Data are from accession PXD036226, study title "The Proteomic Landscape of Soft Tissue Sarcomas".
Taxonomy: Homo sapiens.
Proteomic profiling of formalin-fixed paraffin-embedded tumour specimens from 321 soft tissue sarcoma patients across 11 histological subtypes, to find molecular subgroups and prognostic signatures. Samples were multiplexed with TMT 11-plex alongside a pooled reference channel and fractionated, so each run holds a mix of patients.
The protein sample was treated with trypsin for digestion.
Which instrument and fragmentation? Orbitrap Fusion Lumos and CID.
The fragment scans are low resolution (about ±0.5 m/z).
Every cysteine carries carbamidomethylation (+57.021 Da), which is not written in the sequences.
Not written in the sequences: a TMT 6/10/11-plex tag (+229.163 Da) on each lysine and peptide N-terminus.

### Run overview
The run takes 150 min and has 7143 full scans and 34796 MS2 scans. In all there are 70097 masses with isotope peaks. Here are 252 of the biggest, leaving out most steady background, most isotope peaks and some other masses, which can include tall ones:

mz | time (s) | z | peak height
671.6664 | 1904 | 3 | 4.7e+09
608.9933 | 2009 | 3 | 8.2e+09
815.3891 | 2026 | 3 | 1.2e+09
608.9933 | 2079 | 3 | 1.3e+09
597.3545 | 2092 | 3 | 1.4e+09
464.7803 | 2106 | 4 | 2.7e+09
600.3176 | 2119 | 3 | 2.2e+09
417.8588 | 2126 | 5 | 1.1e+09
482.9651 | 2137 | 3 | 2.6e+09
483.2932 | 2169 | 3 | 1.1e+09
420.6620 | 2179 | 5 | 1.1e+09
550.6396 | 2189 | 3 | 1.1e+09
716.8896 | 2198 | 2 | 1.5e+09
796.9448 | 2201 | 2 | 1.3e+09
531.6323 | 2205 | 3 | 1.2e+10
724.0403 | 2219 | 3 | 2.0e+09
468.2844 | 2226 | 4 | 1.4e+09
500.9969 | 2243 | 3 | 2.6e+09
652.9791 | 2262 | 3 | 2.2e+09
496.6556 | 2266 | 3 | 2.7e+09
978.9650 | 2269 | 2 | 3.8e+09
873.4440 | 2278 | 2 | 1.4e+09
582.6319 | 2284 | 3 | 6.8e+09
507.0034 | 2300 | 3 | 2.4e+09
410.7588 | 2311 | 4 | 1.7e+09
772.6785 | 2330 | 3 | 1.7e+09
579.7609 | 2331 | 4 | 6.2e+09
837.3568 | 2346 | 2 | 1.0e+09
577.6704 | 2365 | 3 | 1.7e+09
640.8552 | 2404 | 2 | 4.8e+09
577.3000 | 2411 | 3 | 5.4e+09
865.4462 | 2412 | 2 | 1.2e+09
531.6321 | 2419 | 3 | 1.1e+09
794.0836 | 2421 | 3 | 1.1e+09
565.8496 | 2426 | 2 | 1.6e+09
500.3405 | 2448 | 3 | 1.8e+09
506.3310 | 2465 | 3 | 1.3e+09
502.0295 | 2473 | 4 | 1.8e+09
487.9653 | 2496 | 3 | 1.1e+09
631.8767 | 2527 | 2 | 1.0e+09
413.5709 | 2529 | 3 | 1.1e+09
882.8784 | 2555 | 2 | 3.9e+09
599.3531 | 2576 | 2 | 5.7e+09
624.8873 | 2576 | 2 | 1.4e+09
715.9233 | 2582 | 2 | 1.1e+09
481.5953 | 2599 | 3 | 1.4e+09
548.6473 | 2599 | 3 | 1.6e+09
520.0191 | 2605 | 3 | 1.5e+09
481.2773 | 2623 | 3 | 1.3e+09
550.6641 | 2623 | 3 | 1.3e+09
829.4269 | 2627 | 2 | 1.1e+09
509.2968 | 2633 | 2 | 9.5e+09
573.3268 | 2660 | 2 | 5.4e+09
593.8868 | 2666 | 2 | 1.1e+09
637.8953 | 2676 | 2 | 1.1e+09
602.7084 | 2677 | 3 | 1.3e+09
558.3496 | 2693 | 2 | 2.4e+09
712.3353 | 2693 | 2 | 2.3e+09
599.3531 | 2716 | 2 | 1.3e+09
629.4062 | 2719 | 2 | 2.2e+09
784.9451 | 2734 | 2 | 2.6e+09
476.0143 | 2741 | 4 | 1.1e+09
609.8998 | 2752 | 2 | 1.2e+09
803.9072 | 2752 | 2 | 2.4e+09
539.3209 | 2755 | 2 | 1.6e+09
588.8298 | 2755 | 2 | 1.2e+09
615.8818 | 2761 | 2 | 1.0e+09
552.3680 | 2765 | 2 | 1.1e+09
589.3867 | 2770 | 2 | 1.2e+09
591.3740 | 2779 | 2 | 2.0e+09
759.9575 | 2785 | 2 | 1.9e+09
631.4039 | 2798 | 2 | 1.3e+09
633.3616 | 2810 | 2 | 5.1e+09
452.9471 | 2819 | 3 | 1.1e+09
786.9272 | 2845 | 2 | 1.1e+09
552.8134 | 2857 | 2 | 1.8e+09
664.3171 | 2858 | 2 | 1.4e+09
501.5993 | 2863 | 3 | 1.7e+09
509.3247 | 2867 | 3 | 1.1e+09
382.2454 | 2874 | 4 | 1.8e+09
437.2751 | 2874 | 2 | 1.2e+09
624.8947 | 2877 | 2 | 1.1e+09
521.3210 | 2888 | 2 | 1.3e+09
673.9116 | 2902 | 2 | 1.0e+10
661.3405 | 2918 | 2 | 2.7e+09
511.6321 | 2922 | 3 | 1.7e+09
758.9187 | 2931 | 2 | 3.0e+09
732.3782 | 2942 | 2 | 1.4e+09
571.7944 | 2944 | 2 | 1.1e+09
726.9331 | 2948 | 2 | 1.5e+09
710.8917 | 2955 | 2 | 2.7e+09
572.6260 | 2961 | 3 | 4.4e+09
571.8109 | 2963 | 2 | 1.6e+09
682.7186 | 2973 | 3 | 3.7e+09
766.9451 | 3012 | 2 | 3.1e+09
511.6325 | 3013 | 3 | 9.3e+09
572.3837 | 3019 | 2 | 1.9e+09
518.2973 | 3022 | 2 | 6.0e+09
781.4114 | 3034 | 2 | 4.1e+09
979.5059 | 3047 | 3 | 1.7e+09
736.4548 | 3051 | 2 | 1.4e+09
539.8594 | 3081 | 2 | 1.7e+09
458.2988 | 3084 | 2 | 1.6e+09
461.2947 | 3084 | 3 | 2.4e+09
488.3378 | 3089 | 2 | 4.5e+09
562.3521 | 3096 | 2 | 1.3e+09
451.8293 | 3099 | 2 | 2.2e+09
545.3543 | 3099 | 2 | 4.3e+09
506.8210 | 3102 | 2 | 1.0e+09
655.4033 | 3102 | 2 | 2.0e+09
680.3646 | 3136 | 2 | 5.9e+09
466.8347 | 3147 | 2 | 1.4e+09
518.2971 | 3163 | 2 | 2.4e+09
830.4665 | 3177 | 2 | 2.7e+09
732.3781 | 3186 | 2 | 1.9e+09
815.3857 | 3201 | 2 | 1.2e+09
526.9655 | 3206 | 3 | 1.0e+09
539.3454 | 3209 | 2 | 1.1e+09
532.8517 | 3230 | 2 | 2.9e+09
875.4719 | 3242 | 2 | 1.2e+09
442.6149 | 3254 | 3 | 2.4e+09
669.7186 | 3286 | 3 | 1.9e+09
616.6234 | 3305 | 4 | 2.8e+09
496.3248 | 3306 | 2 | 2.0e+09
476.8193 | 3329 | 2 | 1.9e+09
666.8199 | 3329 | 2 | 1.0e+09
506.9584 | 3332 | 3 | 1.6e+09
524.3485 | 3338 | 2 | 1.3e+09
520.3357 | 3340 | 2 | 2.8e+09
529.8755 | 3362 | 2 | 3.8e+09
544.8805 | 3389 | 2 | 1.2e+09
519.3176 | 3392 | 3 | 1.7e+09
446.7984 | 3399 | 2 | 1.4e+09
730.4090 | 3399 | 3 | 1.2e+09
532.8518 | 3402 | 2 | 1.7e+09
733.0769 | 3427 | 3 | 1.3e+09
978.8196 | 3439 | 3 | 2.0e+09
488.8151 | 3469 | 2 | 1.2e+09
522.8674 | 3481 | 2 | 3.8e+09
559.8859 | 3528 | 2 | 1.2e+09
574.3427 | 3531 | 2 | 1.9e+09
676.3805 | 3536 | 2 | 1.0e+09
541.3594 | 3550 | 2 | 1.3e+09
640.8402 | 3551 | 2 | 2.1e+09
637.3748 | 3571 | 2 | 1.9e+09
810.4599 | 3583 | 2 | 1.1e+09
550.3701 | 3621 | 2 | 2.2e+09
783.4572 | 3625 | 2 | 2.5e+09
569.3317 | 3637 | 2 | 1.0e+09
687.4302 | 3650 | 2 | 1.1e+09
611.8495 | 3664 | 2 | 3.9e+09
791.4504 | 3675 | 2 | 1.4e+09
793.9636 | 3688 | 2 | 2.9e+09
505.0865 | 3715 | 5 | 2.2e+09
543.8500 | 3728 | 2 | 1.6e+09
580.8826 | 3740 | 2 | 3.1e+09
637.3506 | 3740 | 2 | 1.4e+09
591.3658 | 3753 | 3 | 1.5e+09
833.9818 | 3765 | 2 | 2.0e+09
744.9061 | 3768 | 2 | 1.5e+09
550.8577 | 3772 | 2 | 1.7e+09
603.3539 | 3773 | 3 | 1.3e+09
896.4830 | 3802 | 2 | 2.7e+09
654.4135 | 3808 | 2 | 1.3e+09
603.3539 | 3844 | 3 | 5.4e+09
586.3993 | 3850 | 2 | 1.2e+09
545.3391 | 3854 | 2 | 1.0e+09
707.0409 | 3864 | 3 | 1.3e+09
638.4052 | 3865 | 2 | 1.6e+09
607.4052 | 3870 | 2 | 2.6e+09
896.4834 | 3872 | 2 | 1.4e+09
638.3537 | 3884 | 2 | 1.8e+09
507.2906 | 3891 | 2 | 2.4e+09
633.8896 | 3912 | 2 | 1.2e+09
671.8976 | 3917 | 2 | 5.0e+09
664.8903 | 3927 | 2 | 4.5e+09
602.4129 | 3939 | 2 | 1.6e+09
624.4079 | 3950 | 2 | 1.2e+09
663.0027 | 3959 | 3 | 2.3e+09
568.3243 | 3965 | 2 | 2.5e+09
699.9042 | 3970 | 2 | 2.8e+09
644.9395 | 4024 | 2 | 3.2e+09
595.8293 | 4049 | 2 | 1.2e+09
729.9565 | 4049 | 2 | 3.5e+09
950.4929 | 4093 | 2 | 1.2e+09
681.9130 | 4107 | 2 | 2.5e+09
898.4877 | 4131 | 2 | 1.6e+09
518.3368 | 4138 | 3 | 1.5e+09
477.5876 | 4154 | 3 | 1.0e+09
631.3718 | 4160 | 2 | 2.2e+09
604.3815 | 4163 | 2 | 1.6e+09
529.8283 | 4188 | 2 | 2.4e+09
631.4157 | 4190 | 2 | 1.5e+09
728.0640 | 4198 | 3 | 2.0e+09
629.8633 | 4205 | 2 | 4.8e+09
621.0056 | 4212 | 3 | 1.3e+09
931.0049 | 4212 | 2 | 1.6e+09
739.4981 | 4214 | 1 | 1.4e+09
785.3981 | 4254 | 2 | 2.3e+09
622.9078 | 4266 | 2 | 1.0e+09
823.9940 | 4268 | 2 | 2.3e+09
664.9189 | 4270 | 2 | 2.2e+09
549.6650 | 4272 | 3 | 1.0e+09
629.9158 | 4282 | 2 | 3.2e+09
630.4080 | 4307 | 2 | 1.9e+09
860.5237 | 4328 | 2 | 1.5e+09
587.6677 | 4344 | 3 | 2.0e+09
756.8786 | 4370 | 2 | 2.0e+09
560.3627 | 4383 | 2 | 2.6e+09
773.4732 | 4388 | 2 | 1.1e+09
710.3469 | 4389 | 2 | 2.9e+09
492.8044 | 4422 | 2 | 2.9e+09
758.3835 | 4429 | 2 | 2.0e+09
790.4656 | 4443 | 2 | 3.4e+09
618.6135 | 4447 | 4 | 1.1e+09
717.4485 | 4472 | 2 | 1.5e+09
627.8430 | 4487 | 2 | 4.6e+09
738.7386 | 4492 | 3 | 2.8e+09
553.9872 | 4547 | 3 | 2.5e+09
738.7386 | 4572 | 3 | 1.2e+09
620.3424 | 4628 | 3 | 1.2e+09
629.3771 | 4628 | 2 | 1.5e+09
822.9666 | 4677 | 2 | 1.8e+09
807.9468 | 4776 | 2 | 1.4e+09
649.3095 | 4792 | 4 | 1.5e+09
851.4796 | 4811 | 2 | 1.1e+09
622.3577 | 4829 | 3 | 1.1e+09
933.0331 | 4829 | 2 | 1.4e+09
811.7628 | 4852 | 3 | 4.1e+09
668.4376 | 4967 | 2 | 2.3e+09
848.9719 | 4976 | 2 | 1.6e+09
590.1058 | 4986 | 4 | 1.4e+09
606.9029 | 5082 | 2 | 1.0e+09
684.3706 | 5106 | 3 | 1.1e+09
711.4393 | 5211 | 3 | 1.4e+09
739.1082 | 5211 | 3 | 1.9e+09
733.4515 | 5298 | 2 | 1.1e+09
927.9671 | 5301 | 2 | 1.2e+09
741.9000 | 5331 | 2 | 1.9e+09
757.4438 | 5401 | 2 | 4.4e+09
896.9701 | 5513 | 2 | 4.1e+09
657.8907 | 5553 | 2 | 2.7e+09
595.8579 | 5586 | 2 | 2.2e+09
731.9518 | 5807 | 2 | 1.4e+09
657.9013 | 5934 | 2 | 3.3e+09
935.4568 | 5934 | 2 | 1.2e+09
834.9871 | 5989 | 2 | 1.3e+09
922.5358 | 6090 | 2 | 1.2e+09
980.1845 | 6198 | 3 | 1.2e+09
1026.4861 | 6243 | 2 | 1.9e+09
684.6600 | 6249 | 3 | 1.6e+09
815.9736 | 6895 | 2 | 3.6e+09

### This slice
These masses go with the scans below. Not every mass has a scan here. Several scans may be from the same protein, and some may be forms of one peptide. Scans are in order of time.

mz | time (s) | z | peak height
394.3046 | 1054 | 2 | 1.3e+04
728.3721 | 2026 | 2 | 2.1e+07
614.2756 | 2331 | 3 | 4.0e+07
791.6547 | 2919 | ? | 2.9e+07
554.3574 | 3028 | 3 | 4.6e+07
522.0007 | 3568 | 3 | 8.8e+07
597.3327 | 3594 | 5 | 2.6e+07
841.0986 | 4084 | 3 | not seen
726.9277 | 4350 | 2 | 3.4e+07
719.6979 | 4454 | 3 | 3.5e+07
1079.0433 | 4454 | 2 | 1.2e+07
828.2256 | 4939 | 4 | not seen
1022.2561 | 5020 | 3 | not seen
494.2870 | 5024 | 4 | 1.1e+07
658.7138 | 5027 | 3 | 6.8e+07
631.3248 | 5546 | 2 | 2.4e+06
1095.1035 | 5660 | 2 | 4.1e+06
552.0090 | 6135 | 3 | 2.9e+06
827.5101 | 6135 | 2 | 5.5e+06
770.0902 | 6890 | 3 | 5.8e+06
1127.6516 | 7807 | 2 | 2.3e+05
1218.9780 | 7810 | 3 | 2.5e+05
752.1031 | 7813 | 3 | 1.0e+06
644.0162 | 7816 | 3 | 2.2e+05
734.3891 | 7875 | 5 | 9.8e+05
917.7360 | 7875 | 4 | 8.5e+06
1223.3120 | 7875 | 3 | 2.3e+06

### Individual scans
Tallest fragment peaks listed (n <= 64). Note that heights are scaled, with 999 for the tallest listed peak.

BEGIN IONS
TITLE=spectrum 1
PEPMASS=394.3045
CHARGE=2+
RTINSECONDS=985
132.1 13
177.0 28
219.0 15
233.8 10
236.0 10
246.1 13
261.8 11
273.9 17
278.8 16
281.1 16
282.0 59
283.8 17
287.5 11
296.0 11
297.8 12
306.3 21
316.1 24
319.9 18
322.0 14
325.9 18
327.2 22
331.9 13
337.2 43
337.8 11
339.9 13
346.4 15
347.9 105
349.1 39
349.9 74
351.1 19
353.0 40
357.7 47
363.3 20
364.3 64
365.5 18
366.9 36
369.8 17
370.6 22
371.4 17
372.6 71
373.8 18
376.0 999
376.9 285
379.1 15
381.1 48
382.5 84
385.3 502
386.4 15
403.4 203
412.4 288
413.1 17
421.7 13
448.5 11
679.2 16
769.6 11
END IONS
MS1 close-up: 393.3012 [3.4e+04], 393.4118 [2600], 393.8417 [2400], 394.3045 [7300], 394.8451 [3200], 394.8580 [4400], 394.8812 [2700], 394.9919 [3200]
Fragment ions: none
Sequences that fit: none found

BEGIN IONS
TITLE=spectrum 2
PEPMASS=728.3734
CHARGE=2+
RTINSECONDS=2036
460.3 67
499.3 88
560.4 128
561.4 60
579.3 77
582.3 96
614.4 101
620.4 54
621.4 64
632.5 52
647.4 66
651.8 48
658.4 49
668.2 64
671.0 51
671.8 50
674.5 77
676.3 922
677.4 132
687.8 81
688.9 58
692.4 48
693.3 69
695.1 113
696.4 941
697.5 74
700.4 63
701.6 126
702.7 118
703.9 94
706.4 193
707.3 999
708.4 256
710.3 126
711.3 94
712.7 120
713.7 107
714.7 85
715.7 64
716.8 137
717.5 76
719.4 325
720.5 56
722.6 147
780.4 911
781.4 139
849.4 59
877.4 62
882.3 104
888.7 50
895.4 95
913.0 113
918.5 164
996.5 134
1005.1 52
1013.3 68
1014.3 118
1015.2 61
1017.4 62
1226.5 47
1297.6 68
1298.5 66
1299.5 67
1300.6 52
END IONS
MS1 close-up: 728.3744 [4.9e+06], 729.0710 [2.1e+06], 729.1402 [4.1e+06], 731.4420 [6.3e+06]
Fragment ions: b2 = 460.3 | b4-H2O = 658.4 | b4 = 676.3 | b4 isotope = 677.4 | y6-NH3 = 706.4 | precursor-H2O++ = 719.4 | y7 = 780.4 | y7 isotope = 781.4 | y8-H2O = 877.4 | y8 = 895.4 | b7 = 918.5 | y9 = 996.5 | b8 = 1017.4
Sequences that fit:
  TETN(deam)GGQVTYR (confidence 98%)

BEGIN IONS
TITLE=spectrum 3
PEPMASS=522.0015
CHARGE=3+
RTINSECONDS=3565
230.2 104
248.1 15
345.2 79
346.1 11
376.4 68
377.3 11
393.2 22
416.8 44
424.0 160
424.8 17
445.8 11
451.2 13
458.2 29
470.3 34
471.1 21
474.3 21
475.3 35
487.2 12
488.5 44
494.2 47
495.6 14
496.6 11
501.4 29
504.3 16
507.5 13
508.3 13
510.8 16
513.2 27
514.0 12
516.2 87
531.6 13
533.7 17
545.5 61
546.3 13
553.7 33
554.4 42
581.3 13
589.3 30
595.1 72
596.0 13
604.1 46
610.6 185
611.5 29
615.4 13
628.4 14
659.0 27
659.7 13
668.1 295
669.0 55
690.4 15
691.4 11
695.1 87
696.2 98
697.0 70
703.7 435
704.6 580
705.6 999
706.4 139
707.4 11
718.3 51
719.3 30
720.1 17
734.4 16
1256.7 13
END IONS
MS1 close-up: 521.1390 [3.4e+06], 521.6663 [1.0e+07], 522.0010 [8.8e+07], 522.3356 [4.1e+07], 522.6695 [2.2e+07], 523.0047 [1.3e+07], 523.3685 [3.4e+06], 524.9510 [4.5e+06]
Fragment ions: b1 = 345.2 | y1 = 376.4 | y1 isotope = 377.3 | y3++ = 416.8 | b2 = 458.2 | y2 = 475.3 | y4++ = 488.5 | precursor-H2O+++ = 516.2 | y5++ = 553.7 | b3 = 589.3 | b6++ = 595.1 | y6++ = 610.6
Sequences that fit:
  DLME(me)KVK (confidence 35%)

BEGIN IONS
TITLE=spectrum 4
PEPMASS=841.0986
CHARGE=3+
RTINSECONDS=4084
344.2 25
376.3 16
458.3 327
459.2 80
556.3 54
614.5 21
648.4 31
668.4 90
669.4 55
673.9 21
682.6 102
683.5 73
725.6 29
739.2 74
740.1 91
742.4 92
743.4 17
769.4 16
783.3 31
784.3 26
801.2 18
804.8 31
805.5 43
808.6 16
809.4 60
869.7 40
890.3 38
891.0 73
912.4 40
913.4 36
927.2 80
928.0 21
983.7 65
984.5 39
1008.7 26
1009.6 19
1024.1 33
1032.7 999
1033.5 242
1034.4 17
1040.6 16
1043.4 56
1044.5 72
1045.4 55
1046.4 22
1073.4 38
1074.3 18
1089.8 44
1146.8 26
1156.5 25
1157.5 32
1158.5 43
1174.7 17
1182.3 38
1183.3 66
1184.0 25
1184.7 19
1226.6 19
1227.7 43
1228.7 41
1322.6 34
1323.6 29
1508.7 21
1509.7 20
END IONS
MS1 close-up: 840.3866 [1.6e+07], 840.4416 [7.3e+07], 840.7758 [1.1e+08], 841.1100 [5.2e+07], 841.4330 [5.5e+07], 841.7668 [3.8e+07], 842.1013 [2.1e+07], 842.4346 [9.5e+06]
Fragment ions: y3 = 668.4 | b11++ = 740.1 | y4 = 783.3 | b12++ = 805.5 | y5 = 912.4 | b14++ = 927.2 | y6 = 1043.4 | y7 = 1156.5
Sequences that fit:
  VLAVN(deam)QEN(deam)EHLMEDYEK (confidence 50%)
  VLAVNQ(deam)EN(deam)EHLMEDYEK (confidence 25%)
Too few site-determining ions to place the modification firmly.

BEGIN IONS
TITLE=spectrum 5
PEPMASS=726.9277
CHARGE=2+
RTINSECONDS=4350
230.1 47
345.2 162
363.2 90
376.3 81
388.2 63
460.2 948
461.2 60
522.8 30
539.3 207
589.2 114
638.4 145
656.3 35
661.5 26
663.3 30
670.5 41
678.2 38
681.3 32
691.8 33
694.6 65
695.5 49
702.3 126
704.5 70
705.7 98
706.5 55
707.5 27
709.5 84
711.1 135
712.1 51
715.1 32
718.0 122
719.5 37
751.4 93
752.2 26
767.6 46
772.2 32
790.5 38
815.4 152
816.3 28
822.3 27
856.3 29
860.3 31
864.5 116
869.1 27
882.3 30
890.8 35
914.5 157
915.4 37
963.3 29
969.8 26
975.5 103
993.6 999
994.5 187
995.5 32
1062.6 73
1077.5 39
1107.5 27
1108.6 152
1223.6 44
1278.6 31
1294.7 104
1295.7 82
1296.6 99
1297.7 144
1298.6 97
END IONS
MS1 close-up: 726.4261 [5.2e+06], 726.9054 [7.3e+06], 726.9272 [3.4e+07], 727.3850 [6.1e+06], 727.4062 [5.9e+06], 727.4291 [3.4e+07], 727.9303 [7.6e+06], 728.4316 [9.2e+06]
Fragment ions: b1 = 345.2 | y1 = 376.3 | b2 = 460.2 | b2 isotope = 461.2 | y2 = 539.3 | b3 = 589.2 | y3 = 638.4 | b4 = 702.3 | precursor-H2O++ = 718.0 | y4 = 751.4 | b5 = 815.4 | b5 isotope = 816.3 | y5 = 864.5 | b6 = 914.5 | b6 isotope = 915.4 | y6-H2O = 975.5 | y6 = 993.6 | y6 isotope = 994.5 | b7 = 1077.5 | y7 = 1108.6
Sequences that fit:
  DN(deam)ELLVYK (confidence 99%)

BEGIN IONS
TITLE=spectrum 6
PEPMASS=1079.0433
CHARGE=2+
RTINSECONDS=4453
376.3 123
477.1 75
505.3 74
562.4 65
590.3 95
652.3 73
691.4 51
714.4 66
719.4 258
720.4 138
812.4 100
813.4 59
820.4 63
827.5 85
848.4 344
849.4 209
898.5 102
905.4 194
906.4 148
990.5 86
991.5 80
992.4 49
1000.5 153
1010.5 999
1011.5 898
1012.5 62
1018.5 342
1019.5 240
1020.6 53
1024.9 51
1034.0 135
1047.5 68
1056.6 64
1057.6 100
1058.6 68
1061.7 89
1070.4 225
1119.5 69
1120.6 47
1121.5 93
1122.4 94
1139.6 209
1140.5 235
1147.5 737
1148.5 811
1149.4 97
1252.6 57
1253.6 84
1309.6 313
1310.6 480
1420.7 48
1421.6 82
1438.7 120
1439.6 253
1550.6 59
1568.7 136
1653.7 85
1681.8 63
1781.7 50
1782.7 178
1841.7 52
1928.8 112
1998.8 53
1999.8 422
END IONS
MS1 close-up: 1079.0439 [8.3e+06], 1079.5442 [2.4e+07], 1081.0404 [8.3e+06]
Fragment ions: y1 = 376.3 | b2 = 477.1 | y2 = 505.3 | a3 = 562.4 | b3 = 590.3 | y3 = 652.3 | a4 = 691.4 | b4 = 719.4 | b4 isotope = 720.4 | y4 = 812.4 | y4 isotope = 813.4 | a5 = 820.4 | b5 = 848.4 | b5 isotope = 849.4 | b6 = 905.4 | a7 = 990.5 | b7-H2O = 1000.5 | y6 = 1010.5 | b7 = 1018.5 | b7 isotope = 1019.5 | a8 = 1119.5 | y7-H2O = 1121.5 | y7-NH3 = 1122.4 | y7 = 1139.6 | b8 = 1147.5 | y8 = 1252.6 | y9 = 1309.6 | y10-H2O = 1420.7 | y10-NH3 = 1421.6 | y10 = 1438.7 | y11-NH3 = 1550.6 | b13 = 1781.7
Sequences that fit:
  SCLEEGLEPTCFEK (confidence 99%)

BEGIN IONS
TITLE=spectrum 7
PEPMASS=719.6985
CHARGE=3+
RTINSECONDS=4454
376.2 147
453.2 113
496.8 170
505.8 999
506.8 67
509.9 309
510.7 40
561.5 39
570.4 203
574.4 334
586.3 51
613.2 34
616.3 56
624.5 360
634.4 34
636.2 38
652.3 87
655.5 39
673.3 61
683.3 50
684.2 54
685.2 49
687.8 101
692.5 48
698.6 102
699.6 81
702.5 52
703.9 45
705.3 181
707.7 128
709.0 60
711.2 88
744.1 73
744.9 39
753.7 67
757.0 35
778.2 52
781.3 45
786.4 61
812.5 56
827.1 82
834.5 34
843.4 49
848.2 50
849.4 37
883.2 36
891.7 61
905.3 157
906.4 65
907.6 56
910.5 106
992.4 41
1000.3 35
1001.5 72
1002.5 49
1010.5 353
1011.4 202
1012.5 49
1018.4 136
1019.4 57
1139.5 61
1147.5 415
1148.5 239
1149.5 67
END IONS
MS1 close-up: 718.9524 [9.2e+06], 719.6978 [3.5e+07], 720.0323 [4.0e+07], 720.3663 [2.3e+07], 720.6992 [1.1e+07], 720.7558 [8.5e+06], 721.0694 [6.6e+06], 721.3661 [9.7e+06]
Same neutral mass as scan 6, in a different charge state and at about the same time. Shared peaks include scan 6's b6, b7, b8, y1, y3, y4, y6 and y7.
Fragment ions: y1 = 376.2 | b6++ = 453.2 | y6++ = 505.8 | b7++ = 509.9 | y7++ = 570.4 | b8++ = 574.4 | y3-H2O = 634.4 | y3 = 652.3 | y9++ = 655.5 | b10++ = 673.3 | y4 = 812.5 | b12++ = 827.1 | b6 = 905.3 | b6 isotope = 906.4 | y6-H2O = 992.4 | y6 = 1010.5 | y6 isotope = 1011.4 | b7 = 1018.4 | b7 isotope = 1019.4 | y7 = 1139.5 | b8 = 1147.5 | b8 isotope = 1148.5
Sequences that fit:
  SCLEEGLEPTCFEK (confidence 99%)

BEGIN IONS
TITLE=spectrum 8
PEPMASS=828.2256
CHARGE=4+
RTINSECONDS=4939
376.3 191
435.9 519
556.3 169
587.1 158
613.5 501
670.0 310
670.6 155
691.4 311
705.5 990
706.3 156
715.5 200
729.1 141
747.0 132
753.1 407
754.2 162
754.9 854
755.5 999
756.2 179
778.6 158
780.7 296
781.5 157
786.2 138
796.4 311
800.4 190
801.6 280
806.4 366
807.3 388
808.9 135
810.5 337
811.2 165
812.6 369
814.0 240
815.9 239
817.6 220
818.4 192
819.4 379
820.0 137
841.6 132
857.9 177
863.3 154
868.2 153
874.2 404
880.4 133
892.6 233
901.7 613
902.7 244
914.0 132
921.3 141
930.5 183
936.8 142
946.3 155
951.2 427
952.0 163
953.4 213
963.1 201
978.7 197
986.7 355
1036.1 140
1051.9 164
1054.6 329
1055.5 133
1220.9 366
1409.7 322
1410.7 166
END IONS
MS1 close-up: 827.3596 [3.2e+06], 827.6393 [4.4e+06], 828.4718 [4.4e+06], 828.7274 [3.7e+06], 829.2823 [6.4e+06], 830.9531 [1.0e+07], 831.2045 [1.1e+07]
Fragment ions: y1 = 376.3 | b4++ = 435.9 | b6++ = 556.3 | b7++ = 613.5 | b8++ = 670.0 | y4 = 691.4 | b9++ = 705.5 | b17+++ = 753.1 | y11++ = 754.9 | b3 = 755.5 | y5 = 806.4 | y13++ = 874.2 | b13-H2O++ = 892.6 | b13++ = 901.7 | y15++ = 951.2 | y6 = 953.4 | y16++ = 986.7 | y7 = 1054.6 | y7 isotope = 1055.5 | y20++ = 1220.9 | b9 = 1409.7 | b9 isotope = 1410.7
Sequences that fit:
  KPADLQNLAPGTHPPFITFN(deam)SEVK (confidence 98%)

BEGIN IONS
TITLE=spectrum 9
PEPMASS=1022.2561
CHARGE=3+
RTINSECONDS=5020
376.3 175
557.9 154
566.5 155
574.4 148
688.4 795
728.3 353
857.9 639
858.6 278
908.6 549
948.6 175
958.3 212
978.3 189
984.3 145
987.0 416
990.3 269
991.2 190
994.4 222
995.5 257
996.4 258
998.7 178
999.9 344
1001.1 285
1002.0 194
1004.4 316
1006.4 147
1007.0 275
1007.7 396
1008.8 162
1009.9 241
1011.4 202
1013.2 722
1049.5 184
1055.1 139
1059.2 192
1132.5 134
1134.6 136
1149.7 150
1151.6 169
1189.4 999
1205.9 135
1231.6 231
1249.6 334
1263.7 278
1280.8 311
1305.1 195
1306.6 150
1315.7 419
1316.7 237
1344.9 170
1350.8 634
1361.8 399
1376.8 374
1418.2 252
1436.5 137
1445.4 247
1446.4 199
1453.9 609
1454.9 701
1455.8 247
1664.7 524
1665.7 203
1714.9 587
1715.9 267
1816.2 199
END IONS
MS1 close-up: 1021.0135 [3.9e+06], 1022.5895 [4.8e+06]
Fragment ions: y1 = 376.3 | b4 = 574.4 | b5 = 688.4 | y10++ = 857.9 | y11++ = 908.6 | b7 = 948.6 | y12++ or b16++ = 958.3 | b8 = 1049.5 | y14++ = 1059.2 | b9-H2O = 1132.5 | y5 = 1149.7 | y16++ = 1189.4 | b10-H2O = 1231.6 | b10 = 1249.6 | y6 = 1263.7 | y18-H2O++ = 1280.8 | b11 = 1350.8 | y20++ = 1361.8 | y7 = 1376.8 | y10 = 1714.9 | y10 isotope = 1715.9 | y11 = 1816.2
Sequences that fit:
  LSGSNPYTTVTPQIINSKWE(me)K (confidence 80%)

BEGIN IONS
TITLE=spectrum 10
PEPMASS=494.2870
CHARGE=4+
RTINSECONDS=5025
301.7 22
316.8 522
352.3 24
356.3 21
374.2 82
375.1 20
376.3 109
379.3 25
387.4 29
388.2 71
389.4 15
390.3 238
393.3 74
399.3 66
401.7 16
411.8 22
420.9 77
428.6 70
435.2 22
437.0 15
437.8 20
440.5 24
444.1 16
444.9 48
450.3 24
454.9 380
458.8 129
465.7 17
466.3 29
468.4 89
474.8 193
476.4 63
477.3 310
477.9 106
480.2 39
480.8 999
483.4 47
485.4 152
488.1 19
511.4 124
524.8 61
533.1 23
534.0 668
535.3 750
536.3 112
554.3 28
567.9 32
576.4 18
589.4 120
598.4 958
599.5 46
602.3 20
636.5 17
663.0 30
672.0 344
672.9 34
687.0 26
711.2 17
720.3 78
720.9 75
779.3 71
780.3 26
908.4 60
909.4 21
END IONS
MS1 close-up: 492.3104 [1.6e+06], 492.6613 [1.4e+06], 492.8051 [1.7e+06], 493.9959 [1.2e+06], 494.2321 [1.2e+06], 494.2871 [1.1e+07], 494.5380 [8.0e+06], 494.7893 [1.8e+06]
Fragment ions: b4++ = 316.8 | y1 = 376.3 | b2 = 388.2 | b2 isotope = 389.4 | b5++ = 390.3 | b6++ = 454.9 | y6-H2O++ = 468.4 | y6++ = 477.3 | y10+++ = 480.8 | b7++ = 511.4 | y7++ = 534.0 | b3 = 535.3 | b3 isotope = 536.3 | b8++ = 567.9 | y8-H2O++ = 589.4 | y8++ = 598.4 | y9++ = 672.0 | b10++ = 687.0 | b5 = 779.3 | b5 isotope = 780.3 | b6 = 908.4 | b6 isotope = 909.4
Sequences that fit:
  SAFPFELLHTPEK (confidence 99%)

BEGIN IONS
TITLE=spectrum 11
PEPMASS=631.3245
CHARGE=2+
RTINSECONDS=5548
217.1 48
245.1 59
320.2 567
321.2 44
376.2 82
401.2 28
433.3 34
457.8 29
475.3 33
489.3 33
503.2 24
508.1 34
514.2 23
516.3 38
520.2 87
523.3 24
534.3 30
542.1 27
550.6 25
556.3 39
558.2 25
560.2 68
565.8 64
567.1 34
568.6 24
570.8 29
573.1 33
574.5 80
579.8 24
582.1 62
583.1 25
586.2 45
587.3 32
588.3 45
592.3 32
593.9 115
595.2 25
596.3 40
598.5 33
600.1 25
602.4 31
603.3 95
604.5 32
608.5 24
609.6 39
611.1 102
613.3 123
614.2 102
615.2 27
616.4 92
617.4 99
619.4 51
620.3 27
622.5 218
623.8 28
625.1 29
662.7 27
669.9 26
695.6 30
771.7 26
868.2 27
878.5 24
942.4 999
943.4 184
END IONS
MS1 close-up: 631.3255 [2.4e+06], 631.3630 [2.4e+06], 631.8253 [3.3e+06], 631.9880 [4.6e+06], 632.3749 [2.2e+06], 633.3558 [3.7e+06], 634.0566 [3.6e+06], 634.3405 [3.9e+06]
Fragment ions: y3 = 320.2 | y4 = 433.3 | y5 = 520.2 | b2 = 556.3 | b3-H2O = 595.2 | b3 = 613.3 | precursor-H2O++ = 622.5 | b6 = 942.4 | b6 isotope = 943.4
Sequences that fit:
  YYGESLPFG (confidence 95%)

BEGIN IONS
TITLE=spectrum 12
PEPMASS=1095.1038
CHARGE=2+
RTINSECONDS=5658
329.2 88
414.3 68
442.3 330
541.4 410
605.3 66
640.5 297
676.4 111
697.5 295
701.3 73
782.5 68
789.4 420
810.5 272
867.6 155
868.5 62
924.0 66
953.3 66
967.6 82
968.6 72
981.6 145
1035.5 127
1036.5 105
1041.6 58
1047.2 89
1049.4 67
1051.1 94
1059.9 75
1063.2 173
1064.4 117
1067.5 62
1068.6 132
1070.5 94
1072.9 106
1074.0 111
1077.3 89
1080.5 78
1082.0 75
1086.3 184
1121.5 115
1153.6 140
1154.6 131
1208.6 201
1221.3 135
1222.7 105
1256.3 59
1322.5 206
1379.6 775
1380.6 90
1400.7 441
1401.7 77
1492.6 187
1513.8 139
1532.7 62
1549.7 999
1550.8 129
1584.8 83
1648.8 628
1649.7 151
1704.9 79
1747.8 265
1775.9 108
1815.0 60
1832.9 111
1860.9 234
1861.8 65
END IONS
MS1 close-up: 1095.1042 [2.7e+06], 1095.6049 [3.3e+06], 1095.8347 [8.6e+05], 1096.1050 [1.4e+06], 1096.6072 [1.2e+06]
Fragment ions: b1 = 329.2 | a2 = 414.3 | b2 = 442.3 | b3 = 541.4 | y5 = 605.3 | b4 = 640.5 | y6 = 676.4 | b5 = 697.5 | a6 = 782.5 | y7 = 789.4 | b6 = 810.5 | b7 = 867.6 | b7 isotope = 868.5 | b8 = 981.6 | b9 = 1068.6 | precursor-H2O++ = 1086.3 | y10 = 1121.5 | y11 = 1208.6 | y12 = 1322.5 | y13 = 1379.6 | y13 isotope = 1380.6 | b12 = 1400.7 | b12 isotope = 1401.7 | y14 = 1492.6 | b13 = 1513.8 | y15-NH3 = 1532.7 | y15 = 1549.7 | y15 isotope = 1550.8 | b14 = 1584.8 | y16 = 1648.8 | y16 isotope = 1649.7 | y17 = 1747.8 | b16 = 1815.0 | y18 = 1860.9 | y18 isotope = 1861.8
Sequences that fit:
  VLVVGLGNSGCDIATELSR (confidence 99%)

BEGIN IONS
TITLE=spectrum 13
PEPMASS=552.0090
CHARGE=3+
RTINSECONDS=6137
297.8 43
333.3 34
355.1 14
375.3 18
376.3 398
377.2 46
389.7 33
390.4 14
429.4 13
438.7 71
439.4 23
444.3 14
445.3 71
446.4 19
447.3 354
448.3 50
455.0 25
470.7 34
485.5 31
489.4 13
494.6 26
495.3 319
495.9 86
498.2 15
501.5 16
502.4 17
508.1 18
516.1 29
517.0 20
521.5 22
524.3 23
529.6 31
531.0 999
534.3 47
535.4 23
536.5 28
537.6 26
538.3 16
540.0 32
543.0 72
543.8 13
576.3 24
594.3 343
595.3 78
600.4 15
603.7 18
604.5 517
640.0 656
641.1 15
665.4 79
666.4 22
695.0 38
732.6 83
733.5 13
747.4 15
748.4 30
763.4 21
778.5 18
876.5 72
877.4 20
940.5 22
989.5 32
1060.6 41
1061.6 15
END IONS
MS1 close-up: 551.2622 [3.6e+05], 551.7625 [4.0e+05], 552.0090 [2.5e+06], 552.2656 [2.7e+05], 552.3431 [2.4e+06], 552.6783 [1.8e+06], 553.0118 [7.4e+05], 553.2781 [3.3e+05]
Fragment ions: y3++ = 297.8 | y4++ = 333.3 | y1 = 376.3 | y1 isotope = 377.2 | y5++ = 389.7 | b5++ = 438.7 | y2 = 447.3 | y2 isotope = 448.3 | b6++ = 495.3 | b7++ = 531.0 | y3-H2O = 576.3 | y3 = 594.3 | b8++ = 604.5 | b9++ = 640.0 | y4 = 665.4 | y4 isotope = 666.4 | b4 = 763.4 | y5 = 778.5 | b5 = 876.5 | b5 isotope = 877.4 | b6 = 989.5 | b7 = 1060.6 | b7 isotope = 1061.6
Sequences that fit:
  IQEYIIAFAK (confidence 99%)

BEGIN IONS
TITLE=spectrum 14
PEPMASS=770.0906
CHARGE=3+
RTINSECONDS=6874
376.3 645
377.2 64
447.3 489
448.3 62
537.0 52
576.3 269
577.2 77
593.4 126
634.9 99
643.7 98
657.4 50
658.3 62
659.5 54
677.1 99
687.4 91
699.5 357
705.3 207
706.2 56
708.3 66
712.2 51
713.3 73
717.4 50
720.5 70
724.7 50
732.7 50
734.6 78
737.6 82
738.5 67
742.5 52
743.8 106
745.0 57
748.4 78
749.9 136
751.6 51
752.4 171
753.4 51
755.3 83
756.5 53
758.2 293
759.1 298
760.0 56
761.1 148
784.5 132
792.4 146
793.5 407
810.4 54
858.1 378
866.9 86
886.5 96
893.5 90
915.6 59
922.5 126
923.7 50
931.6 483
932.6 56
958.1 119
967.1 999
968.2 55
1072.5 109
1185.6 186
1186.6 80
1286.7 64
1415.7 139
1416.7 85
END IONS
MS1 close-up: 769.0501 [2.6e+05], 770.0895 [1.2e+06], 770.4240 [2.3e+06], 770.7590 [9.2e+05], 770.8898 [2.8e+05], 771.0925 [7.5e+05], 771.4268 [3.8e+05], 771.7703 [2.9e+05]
Fragment ions: y1 = 376.3 | y1 isotope = 377.2 | y2 = 447.3 | y2 isotope = 448.3 | y3 = 576.3 | y3 isotope = 577.2 | b8++ = 593.4 | b9-H2O++ = 634.9 | b9++ = 643.7 | b4 = 658.3 | y4-H2O = 687.4 | b10-H2O++ = 699.5 | y4 = 705.3 | y4 isotope = 706.2 | b10++ = 708.3 | b11-H2O++ = 749.9 | b11++ = 759.1 | y5 = 792.4 | b12-H2O++ = 793.5 | b13-H2O++ = 858.1 | b13++ = 866.9 | b6 = 886.5 | y6 = 893.5 | b14-H2O++ = 922.5 | b14++ = 931.6 | b15-H2O++ = 958.1 | b15++ = 967.1 | b7 = 1072.5 | b8 = 1185.6 | b8 isotope = 1186.6 | b9 = 1286.7 | b10 = 1415.7 | b10 isotope = 1416.7
Sequences that fit:
  VDLTLDWLTETSEEAK (confidence 99%)

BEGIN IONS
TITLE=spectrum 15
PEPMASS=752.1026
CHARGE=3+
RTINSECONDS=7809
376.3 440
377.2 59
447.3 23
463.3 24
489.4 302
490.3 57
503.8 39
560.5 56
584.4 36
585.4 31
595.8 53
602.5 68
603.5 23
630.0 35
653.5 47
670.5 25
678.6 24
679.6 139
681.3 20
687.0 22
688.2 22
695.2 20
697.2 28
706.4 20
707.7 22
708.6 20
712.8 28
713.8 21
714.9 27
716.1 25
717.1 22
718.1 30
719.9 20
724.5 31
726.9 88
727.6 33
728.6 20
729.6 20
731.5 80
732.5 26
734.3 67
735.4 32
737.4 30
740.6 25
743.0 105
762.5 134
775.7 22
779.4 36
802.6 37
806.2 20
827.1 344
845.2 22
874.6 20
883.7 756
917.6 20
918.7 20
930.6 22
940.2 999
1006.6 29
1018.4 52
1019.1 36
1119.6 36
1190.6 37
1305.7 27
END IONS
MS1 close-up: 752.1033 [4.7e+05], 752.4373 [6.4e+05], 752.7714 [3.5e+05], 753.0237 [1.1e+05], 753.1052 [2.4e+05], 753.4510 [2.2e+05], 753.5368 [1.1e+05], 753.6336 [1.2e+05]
Fragment ions: y1 = 376.3 | y2 = 489.4 | y3 = 602.5 | y3 isotope = 603.5 | b10++ = 653.5 | y11++ = 724.5 | b11++ = 726.9 | y4 = 731.5 | y4 isotope = 732.5 | b12++ = 762.5 | y5 = 802.6 | b13++ = 827.1 | b14++ = 883.7 | b15++ = 940.2 | b7 = 1006.6 | b8 = 1119.6 | b9 = 1190.6 | b10 = 1305.7
Sequences that fit:
  FLTSEQALADFAELIK (confidence 99%)

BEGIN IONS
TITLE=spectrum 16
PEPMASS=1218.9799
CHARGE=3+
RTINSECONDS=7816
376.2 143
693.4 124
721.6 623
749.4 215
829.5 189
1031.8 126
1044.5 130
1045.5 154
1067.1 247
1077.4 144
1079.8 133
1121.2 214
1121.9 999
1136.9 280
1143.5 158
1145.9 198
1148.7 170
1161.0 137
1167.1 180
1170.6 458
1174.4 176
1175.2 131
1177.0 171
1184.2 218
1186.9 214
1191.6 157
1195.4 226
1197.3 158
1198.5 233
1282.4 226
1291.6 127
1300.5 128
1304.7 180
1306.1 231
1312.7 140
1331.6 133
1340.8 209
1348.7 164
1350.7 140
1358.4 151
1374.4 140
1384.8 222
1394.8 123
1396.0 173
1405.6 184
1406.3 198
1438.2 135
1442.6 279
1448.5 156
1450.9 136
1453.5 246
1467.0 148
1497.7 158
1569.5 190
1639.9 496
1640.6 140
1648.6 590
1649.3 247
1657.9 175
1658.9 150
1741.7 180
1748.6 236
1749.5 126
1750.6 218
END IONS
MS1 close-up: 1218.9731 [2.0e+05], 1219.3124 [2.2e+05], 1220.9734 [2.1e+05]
Fragment ions: y1 = 376.2 | y8++ = 721.6 | y4 = 749.4 | y10++ = 829.5 | b7 = 1044.5 | y14++ or y23+++ = 1067.1 | b8 = 1143.5 | y15++ = 1148.7 | y18++ = 1306.1 | b20++ = 1396.0 | y20++ = 1405.6 | b21++ = 1453.5 | b24++ = 1639.9 | y24++ = 1648.6 | y10 = 1657.9 | y10 isotope = 1658.9
Sequences that fit:
  EPCVESLVSQYFQTVTDYGKDLMEK isolated at M+1 (confidence 75%)

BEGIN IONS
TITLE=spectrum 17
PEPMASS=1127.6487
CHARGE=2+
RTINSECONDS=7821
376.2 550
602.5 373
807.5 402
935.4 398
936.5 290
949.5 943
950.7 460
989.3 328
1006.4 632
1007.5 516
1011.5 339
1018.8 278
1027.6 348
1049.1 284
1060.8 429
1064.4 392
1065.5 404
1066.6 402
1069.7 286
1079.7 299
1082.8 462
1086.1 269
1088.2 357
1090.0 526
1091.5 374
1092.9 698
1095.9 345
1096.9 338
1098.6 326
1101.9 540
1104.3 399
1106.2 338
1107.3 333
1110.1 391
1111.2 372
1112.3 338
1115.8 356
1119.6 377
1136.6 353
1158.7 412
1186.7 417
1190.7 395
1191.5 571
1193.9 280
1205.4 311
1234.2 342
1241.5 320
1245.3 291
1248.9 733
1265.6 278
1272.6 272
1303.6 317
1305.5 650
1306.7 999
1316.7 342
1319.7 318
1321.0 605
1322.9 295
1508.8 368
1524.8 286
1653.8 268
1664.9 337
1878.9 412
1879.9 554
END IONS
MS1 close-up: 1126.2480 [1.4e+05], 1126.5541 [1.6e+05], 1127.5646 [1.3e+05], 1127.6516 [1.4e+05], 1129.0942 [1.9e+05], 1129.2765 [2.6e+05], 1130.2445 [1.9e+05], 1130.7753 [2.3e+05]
Same neutral mass as scan 15, at another charge and at about the same time. The peaks in common include that scan's b7, b8, b9, b10, y1 and y3.
Fragment ions: y1 = 376.2 | y3 = 602.5 | b5 = 807.5 | b6 = 935.4 | b6 isotope = 936.5 | y6 = 949.5 | y6 isotope = 950.7 | b7 = 1006.4 | b7 isotope = 1007.5 | y7 = 1064.4 | b8 = 1119.6 | b9 = 1190.7 | y9 = 1248.9 | b10 = 1305.5 | y10 = 1319.7 | b15 = 1878.9 | b15 isotope = 1879.9
Sequences that fit:
  FLTSEQALADFAELIK (confidence 99%)

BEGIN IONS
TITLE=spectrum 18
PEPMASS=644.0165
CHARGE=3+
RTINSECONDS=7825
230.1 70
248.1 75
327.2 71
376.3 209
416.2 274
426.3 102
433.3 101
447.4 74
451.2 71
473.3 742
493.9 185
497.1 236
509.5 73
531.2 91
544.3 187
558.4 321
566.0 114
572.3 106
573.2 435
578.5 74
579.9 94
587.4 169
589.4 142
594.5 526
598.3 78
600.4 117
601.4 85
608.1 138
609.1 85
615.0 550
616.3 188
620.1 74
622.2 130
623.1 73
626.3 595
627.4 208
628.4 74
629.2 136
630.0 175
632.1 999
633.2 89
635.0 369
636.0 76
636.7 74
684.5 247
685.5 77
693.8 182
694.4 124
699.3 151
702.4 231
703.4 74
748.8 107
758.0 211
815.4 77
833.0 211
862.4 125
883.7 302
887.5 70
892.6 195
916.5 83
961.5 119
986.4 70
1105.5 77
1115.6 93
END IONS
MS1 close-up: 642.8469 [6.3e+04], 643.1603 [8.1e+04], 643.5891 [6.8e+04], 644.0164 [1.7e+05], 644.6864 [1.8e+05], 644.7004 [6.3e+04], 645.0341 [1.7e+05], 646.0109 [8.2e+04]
Fragment ions: y2-H2O = 230.1 | y2 = 248.1 | y4 = 416.2 | y5 = 544.3 | b7++ = 558.4 | b8++ = 615.0 | b10++ = 693.8 | y7 = 702.4 | y7 isotope = 703.4 | b11++ = 758.0 | y8 = 815.4 | b13-H2O++ = 833.0 | b14-H2O++ = 883.7 | b5 = 887.5 | b14++ = 892.6 | b6 = 986.4 | b7 = 1115.6
Sequences that fit:
  FLSYFVELGTQPATQ (confidence 90%)

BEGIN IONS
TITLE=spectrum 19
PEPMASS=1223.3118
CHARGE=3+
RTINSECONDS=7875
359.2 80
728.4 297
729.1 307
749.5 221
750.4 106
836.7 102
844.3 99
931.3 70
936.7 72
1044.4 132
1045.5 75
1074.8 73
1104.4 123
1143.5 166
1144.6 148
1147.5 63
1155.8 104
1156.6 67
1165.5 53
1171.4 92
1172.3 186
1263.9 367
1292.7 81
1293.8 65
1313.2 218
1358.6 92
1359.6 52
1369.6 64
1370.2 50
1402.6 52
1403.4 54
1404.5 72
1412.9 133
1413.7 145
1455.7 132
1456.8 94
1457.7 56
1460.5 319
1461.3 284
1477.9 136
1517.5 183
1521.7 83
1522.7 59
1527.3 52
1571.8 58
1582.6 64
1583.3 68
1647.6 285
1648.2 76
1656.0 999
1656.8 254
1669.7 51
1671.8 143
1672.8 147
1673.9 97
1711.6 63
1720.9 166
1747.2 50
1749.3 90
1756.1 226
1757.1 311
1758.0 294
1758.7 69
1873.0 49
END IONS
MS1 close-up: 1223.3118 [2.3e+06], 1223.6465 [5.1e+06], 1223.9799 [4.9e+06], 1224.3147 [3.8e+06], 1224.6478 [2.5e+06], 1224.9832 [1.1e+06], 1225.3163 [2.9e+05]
Fragment ions: none
Sequences that fit: none found

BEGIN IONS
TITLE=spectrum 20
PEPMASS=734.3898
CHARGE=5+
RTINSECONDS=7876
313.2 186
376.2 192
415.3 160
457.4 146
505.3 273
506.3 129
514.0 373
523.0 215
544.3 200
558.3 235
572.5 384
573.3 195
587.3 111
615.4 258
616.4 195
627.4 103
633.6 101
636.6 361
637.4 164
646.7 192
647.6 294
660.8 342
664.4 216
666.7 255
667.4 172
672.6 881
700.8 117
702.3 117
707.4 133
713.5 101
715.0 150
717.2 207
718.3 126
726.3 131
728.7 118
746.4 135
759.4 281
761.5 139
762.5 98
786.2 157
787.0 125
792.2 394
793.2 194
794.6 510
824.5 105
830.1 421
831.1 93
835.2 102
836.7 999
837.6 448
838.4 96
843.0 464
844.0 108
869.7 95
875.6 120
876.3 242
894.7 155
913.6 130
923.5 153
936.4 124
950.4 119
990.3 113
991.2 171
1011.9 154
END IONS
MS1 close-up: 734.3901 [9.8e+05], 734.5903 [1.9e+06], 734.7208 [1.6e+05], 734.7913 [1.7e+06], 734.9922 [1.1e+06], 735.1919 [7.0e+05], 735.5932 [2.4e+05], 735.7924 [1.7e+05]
Fragment ions: none
Sequences that fit: no reliable match

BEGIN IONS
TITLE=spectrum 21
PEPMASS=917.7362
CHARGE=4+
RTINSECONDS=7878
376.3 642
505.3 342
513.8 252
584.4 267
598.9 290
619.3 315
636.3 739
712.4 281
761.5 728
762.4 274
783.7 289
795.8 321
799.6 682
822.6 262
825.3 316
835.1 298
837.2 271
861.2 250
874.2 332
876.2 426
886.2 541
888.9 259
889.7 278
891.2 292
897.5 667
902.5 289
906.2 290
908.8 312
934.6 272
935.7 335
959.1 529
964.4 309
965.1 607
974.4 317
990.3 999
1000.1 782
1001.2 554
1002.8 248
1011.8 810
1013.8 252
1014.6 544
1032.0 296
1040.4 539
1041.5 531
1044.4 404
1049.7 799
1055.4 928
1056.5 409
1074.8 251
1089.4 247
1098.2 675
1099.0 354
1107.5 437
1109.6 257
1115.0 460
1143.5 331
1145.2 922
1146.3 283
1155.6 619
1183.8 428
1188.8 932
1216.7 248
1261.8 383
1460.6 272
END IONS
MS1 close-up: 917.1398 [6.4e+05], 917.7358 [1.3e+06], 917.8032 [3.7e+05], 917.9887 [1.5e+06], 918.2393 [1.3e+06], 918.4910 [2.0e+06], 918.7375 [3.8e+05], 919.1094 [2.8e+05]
Fragment ions: none
Sequences that fit: no reliable match

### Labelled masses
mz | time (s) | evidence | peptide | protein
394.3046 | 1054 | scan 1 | unknown | -
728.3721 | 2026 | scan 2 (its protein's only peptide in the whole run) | TETN(deam)GGQVTYR | USF2 (rests on one peptide)
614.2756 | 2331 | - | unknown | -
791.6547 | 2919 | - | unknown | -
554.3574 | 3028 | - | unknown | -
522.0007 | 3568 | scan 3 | DLME(me)KVK (only a guess) | APOA2, if the peptide is right
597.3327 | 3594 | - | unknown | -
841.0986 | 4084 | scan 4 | VLAVN(deam)QEN(deam)EHLMEDYEK (uncertain) | ACTN4, if the peptide is right
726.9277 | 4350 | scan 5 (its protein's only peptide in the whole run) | DN(deam)ELLVYK | APCS (rests on one peptide)
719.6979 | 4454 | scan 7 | SCLEEGLEPTCFEK | FMO3
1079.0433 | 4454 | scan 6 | SCLEEGLEPTCFEK | FMO3
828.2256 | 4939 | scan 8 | KPADLQNLAPGTHPPFITFN(deam)SEVK | CLIC4
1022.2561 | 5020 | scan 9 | LSGSNPYTTVTPQIINSKWE(me)K (uncertain) | ACTN4, if the peptide is right
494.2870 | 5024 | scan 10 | SAFPFELLHTPEK | EPHX1
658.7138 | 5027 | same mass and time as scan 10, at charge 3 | SAFPFELLHTPEK | EPHX1
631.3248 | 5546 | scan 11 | YYGESLPFG | PRCP
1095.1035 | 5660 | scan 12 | VLVVGLGNSGCDIATELSR | FMO3
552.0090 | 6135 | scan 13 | IQEYIIAFAK | FMO3
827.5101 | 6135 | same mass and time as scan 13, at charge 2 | IQEYIIAFAK | FMO3
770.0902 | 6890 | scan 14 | VDLTLDWLTETSEEAK | NASP
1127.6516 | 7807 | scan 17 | FLTSEQALADFAELIK | PRCP
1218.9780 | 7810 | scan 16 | EPCVESLVSQYFQTVTDYGKDLMEK isolated at M+1 (uncertain) | APOA2, if the peptide is right
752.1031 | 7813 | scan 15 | FLTSEQALADFAELIK | PRCP
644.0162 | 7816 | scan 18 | FLSYFVELGTQPATQ | APOA2
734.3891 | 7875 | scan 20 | unknown | -
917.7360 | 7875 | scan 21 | unknown | -
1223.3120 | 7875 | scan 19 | unknown | -

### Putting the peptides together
- Scans 6, 7, 12 and 13: 3 peptides of Flavin-containing monooxygenase 3 (FMO3, P31513). These scans cover residues 20-33, 87-96 and 187-205 of its 532 residues.
- Scans 11, 15 and 17: 2 peptides of Lysosomal Pro-X carboxypeptidase (PRCP, P42785). These scans cover residues 124-132 and 144-159 of its 496 residues.